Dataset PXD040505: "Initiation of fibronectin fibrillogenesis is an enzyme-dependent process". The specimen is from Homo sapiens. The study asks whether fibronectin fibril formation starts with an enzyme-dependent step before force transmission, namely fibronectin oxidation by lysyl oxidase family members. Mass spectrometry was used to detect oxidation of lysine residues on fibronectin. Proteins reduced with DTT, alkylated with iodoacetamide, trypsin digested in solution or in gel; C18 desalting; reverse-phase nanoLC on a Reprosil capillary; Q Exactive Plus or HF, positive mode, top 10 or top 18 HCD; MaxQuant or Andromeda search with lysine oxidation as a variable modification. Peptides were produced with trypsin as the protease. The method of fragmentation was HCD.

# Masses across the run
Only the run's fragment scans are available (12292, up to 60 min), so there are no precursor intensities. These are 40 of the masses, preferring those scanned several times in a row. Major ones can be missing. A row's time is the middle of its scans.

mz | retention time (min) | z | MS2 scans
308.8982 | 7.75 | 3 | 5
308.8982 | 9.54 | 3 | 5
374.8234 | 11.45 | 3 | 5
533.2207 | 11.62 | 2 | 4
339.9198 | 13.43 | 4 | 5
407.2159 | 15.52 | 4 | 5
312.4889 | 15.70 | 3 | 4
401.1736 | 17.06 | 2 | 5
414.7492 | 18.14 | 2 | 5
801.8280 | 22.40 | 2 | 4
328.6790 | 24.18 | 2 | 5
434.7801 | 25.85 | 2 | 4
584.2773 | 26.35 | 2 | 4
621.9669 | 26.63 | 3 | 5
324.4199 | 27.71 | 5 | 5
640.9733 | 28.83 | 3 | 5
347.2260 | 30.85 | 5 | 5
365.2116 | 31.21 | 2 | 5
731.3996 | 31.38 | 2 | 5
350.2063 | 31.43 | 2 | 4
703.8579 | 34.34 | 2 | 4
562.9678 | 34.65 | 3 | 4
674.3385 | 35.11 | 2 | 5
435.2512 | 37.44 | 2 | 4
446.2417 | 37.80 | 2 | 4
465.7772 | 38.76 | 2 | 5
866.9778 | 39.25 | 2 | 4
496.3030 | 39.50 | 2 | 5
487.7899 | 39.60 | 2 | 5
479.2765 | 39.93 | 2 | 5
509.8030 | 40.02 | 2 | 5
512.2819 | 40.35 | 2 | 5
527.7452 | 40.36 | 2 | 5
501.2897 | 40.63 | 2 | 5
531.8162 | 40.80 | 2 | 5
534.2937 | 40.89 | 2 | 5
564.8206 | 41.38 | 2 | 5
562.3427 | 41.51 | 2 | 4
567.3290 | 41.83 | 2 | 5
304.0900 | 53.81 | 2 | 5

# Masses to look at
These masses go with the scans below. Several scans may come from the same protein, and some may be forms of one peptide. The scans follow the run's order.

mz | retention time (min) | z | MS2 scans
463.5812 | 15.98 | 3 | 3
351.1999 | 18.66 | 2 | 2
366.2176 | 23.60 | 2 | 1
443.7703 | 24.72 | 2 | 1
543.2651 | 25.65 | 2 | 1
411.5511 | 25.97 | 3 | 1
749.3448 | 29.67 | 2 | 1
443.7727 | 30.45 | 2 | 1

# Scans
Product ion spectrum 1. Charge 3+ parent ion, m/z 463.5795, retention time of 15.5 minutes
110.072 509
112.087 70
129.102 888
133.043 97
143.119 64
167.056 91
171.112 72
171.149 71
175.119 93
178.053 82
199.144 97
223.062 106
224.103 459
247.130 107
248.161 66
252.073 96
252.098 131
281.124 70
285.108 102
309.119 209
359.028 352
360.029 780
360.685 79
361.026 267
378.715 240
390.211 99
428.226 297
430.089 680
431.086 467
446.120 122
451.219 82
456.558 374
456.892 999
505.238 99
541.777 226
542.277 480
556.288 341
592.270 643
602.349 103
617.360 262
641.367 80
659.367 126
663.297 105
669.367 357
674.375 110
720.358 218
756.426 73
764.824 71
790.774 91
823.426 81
Proposed sequence: [Carbamidomethyl]-RVDQLKSDQSR (prob. 35%); RVD[Carbamidomethyl]QLKSDQSR (prob. 35%)
Assignments for the first candidate: y1 +R at 175.119, y3 +QS at 390.211, y4 +D at 505.238, y5 +S at 592.270, y6 +K at 720.358, y6^2+ at 360.685, b3 +[Carbamidomethyl]-RVD at 428.226, b4 +Q at 556.288, b5 +L at 669.367, imm R-NH3 at 112.087

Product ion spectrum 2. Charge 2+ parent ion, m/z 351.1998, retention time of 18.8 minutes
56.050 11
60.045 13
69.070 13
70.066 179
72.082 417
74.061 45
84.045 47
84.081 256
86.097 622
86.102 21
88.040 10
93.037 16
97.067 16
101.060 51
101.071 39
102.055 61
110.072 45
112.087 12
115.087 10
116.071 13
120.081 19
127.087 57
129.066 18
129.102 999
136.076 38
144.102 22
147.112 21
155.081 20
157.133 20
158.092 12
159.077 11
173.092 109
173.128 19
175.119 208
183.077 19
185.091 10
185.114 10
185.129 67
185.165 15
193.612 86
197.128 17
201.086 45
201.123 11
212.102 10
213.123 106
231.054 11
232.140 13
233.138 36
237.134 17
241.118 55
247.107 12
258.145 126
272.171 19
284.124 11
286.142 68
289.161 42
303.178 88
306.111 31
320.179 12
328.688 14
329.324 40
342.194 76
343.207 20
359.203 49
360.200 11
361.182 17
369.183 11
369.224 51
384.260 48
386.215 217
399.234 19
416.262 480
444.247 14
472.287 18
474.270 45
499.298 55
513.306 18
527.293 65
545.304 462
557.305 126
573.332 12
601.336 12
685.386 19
Proposed sequence: SPTLAGR (prob. 70%)
Assignments: y1 +R at 175.119, y2 +G at 232.140, y3 +A at 303.178, y4 +L at 416.262, b2 +SP at 185.091, b3 +T at 286.142, y1-NH3 at 158.092, y4-NH3 at 399.234, y5-H2O at 499.298, a1 at 60.045, a3 at 258.145, prec-H2O^2+ at 342.194, imm P at 70.066, imm T at 74.061, imm L/I at 86.097, imm R-NH3 at 112.087

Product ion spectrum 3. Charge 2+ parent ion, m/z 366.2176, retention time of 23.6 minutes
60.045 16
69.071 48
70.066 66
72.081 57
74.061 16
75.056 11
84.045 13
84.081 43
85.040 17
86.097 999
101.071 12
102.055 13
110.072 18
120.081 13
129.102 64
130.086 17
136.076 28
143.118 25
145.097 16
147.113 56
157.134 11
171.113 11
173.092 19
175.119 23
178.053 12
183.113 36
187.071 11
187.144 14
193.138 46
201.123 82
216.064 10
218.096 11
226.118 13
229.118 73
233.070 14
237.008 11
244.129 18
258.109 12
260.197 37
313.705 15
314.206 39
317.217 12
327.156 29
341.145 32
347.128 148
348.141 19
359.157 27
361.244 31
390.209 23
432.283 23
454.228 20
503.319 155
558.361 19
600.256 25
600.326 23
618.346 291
Proposed sequence: IDAATLK (prob. 98%)
Assignments: y1 +K at 147.113, y2 +L at 260.197, y3 +T at 361.244, y4 +A at 432.283, y5 +A at 503.319, y6 +D at 618.346, b2 +ID at 229.118, y1-H2O at 129.102, y1-NH3 at 130.086, b5-H2O at 454.228, a2 at 201.123, internal-AT-CO at 145.097, internal-AT at 173.092, internal-DA at 187.071, internal-AAT-H2O at 226.118, internal-AAT at 244.129, internal-DAA at 258.109, internal-DAAT at 359.157, imm T at 74.061, imm K-NH3 at 84.081, imm L/I at 86.097

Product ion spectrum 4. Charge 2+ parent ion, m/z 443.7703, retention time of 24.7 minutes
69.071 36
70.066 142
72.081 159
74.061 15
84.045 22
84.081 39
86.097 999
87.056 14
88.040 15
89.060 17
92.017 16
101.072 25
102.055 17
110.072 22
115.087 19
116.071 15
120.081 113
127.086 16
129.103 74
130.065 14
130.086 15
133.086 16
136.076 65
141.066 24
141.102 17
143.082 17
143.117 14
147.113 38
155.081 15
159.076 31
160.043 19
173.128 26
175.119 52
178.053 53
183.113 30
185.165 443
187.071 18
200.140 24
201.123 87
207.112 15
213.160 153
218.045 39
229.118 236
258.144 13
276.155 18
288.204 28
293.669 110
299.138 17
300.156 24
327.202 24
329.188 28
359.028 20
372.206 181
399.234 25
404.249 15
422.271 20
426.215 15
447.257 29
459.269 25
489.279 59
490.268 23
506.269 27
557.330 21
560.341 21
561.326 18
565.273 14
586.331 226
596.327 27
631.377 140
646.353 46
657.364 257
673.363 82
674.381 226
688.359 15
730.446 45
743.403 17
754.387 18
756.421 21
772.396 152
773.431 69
Proposed sequence: IVNLK[Carbamyl]EK (prob. 70%)
Assignments: y1 +K at 147.113, y2 +E at 276.155, y3 +K[Carbamyl] at 447.257, y4 +L at 560.341, y5 +N at 674.381, b2 +IV at 213.160, b3 +N at 327.202, y1-H2O at 129.103, y1-NH3 at 130.086, y2-H2O at 258.144, y6-NH3 at 756.421, a2 at 185.165, internal-NLK[Carbamyl] at 399.234, imm V at 72.081, imm E-H2O at 84.045, imm K-NH3 at 84.081, imm L/I at 86.097, imm N at 87.056, imm E at 102.055

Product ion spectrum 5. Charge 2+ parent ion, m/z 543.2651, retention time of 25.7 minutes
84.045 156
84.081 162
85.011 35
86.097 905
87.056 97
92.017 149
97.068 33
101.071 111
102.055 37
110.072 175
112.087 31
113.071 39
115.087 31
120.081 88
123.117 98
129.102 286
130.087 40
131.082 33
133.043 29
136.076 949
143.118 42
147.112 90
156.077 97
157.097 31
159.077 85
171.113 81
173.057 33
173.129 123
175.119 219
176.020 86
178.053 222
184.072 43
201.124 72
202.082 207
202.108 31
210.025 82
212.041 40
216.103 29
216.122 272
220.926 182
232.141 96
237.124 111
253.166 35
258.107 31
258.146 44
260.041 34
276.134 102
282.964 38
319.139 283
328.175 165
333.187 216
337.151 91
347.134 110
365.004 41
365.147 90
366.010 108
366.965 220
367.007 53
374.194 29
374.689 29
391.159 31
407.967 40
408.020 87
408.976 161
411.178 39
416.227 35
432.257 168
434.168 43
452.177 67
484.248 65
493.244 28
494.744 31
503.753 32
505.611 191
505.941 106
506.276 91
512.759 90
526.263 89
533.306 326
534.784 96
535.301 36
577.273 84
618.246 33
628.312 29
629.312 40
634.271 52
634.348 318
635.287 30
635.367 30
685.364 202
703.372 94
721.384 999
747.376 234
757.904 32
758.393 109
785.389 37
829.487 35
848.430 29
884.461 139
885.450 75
Proposed sequence: [Carbamyl]-GTYSTTVTGR (prob. 85%)
Assignments: y1 +R at 175.119, y2 +G at 232.141, y3 +T at 333.187, y4 +V at 432.257, y5 +T at 533.306, y6 +T at 634.348, y7 +S at 721.384, y8 +Y at 884.461, y9^2+ +T at 493.244, b2 +[Carbamyl]-GT at 202.082, b3 +Y at 365.147, b4 +S at 452.177, y5-H2O^2+ at 258.146, y7-H2O at 703.372, y9-H2O^2+ at 484.248, b2-H2O at 184.072, b3-H2O at 347.134, b4-H2O at 434.168, a3 at 337.151, imm R-NH3 at 112.087, imm Y at 136.076

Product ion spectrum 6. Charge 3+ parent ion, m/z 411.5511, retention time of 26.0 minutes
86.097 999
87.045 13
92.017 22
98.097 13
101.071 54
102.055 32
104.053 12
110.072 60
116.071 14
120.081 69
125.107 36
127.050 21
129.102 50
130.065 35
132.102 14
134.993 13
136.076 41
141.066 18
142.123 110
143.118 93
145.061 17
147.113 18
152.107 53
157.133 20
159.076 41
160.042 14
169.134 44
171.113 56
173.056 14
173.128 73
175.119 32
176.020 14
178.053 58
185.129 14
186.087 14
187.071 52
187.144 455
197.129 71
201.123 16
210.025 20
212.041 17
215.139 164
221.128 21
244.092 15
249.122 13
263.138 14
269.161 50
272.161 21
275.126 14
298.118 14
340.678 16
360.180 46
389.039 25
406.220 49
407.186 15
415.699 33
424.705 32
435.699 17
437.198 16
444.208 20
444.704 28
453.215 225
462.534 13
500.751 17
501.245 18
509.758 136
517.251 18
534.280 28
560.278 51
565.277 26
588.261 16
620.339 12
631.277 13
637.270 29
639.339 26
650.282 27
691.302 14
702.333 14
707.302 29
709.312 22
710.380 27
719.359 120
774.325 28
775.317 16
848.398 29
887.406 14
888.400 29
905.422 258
Proposed sequence: LTIGEGQQHHL (prob. 99%)
Assignments: y1 +L at 132.102, y2 +H at 269.161, y3 +H at 406.220, y4 +Q at 534.280, y6 +GQ at 719.359, y6^2+ at 360.180, y7 +E at 848.398, y7^2+ at 424.705, y8 +G at 905.422, y8^2+ at 453.215, y9^2+ +I at 509.758, y10^2+ +T at 560.278, b2 +LT at 215.139, y4-NH3 at 517.251, y6-NH3 at 702.333, y7-H2O^2+ at 415.699, y8-H2O at 887.406, y8-NH3 at 888.400, y8-H2O^2+ at 444.208, y8-NH3^2+ at 444.704, y9-H2O^2+ at 500.751, y9-NH3^2+ at 501.245, b2-H2O at 197.129, a2 at 187.144, internal-IG-CO at 143.118, internal-GE-CO at 159.076, internal-IG at 171.113, internal-GQ at 186.087, internal-GE at 187.071, internal-GEG at 244.092, internal-TIG at 272.161, internal-HH at 275.126, imm L/I at 86.097, imm Q at 101.071, imm E at 102.055, imm H at 110.072

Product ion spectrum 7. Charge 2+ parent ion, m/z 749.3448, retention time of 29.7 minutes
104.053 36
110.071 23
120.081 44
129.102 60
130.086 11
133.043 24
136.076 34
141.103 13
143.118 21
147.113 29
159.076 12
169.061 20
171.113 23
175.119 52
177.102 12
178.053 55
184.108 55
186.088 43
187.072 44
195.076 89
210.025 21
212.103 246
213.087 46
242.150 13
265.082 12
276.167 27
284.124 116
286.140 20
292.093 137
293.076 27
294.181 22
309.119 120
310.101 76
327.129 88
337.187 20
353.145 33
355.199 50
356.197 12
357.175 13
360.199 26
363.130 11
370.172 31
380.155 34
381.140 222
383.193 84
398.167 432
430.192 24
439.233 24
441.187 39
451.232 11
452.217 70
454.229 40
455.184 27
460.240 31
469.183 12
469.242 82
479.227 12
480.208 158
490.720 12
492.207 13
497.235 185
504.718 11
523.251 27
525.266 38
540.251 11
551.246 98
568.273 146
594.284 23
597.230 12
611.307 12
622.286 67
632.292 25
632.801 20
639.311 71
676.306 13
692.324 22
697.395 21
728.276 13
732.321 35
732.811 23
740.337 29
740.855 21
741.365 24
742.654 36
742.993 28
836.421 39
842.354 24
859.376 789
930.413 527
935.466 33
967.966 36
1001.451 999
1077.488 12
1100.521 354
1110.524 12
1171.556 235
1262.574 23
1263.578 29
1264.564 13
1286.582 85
Proposed sequence: NPDAVAAPYC[Carbamidomethyl]YTR (prob. 99%)
Assignments: y1 +R at 175.119, y2 +T at 276.167, y3 +Y at 439.233, y6 +PYC[Carbamidomethyl] at 859.376, y6^2+ at 430.192, y7 +A at 930.413, y8 +A at 1001.451, y9 +V at 1100.521, y10 +A at 1171.556, y11 +D at 1286.582, y12^2+ +P at 692.324, b2 +NP at 212.103, b3 +D at 327.129, b4 +A at 398.167, b5 +V at 497.235, b6 +A at 568.273, b7 +A at 639.311, y6-NH3 at 842.354, b2-NH3 at 195.076, b3-H2O at 309.119, b3-NH3 at 310.101, b4-H2O at 380.155, b4-NH3 at 381.140, b5-H2O at 479.227, b5-NH3 at 480.208, b6-NH3 at 551.246, b7-NH3 at 622.286, a2 at 184.108, a4 at 370.172, a5 at 469.242, prec-H2O^2+ at 740.337, internal-AV-CO at 143.118, internal-DA-CO at 159.076, internal-AV at 171.113, internal-DA at 187.072, internal-PD at 213.087, internal-AVA at 242.150, internal-PDA at 284.124, internal-DAV at 286.140, internal-DAVA at 357.175, internal-PDAV at 383.193, internal-PDAVA at 454.229, internal-PDAVAA at 525.266, imm C(cam) at 133.043, imm Y at 136.076

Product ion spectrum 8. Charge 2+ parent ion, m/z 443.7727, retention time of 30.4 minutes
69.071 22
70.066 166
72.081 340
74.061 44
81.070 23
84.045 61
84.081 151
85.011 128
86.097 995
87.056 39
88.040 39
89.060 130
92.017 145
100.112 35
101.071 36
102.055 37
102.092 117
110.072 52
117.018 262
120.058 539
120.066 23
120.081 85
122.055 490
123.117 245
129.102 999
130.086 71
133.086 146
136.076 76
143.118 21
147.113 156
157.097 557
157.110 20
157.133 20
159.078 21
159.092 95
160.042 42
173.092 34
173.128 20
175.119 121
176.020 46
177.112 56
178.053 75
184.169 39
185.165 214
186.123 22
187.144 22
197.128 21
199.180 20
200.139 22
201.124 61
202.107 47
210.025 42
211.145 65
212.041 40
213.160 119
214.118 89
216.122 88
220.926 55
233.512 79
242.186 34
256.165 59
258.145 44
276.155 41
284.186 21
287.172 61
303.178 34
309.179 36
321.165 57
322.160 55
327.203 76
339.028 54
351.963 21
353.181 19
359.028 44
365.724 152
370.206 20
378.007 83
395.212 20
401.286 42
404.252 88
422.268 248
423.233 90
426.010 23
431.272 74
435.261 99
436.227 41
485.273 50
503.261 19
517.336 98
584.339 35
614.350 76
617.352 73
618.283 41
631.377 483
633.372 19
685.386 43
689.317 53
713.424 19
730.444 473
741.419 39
Proposed sequence: [Carbamyl]-IVNLKEK (prob. 85%)
Assignments: y1 +K at 147.113, y2 +E at 276.155, y3 +K at 404.252, y4 +L at 517.336, y5 +N at 631.377, y6 +V at 730.444, y6^2+ at 365.724, b1 +[Carbamyl]-I at 157.097, b2 +V at 256.165, b3 +N at 370.206, y1-NH3 at 130.086, y2-H2O at 258.145, y5-NH3 at 614.350, y6-NH3 at 713.424, b3-NH3 at 353.181, a1 at 129.102, prec-NH3^2+ at 435.261, internal-VN-CO at 186.123, internal-VN at 214.118, internal-LK at 242.186, internal-VNL at 327.203, internal-NLKE at 485.273, imm V at 72.081, imm E-H2O at 84.045, imm K-NH3 at 84.081, imm L/I at 86.097, imm N at 87.056, imm E at 102.055

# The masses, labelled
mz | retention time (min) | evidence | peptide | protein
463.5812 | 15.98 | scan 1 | [Carbamidomethyl]-RVDQLKSDQSR (only a guess) | KRT1 (or a close relative), if the peptide is right
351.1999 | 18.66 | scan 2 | SPTLAGR (uncertain) | ADAMTS16, if the peptide is right
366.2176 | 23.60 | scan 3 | IDAATLK | FGG (or a close relative)
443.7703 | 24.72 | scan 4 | IVNLK[Carbamyl]EK (uncertain) | FGG, if the peptide is right
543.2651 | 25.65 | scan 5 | [Carbamyl]-GTYSTTVTGR | LPA
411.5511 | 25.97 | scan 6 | LTIGEGQQHHL | FGG
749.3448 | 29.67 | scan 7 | NPDAVAAPYC[Carbamidomethyl]YTR | LPA
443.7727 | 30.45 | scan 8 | [Carbamyl]-IVNLKEK | FGG

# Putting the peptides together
- Scans 3, 6 and 8: 3 peptides of Fibrinogen gamma chain (FGG, P02679). These scans cover residues 105-111, 147-153 and 418-428 of its 453 residues. 1 of the peptides could also come from a close relative. Scan 4 may belong here too.
- Scans 5 and 7: 2 peptides of Apolipoprotein(a) (LPA, P08519). These scans cover residues 38-47 and 79-91 of its 2040 residues.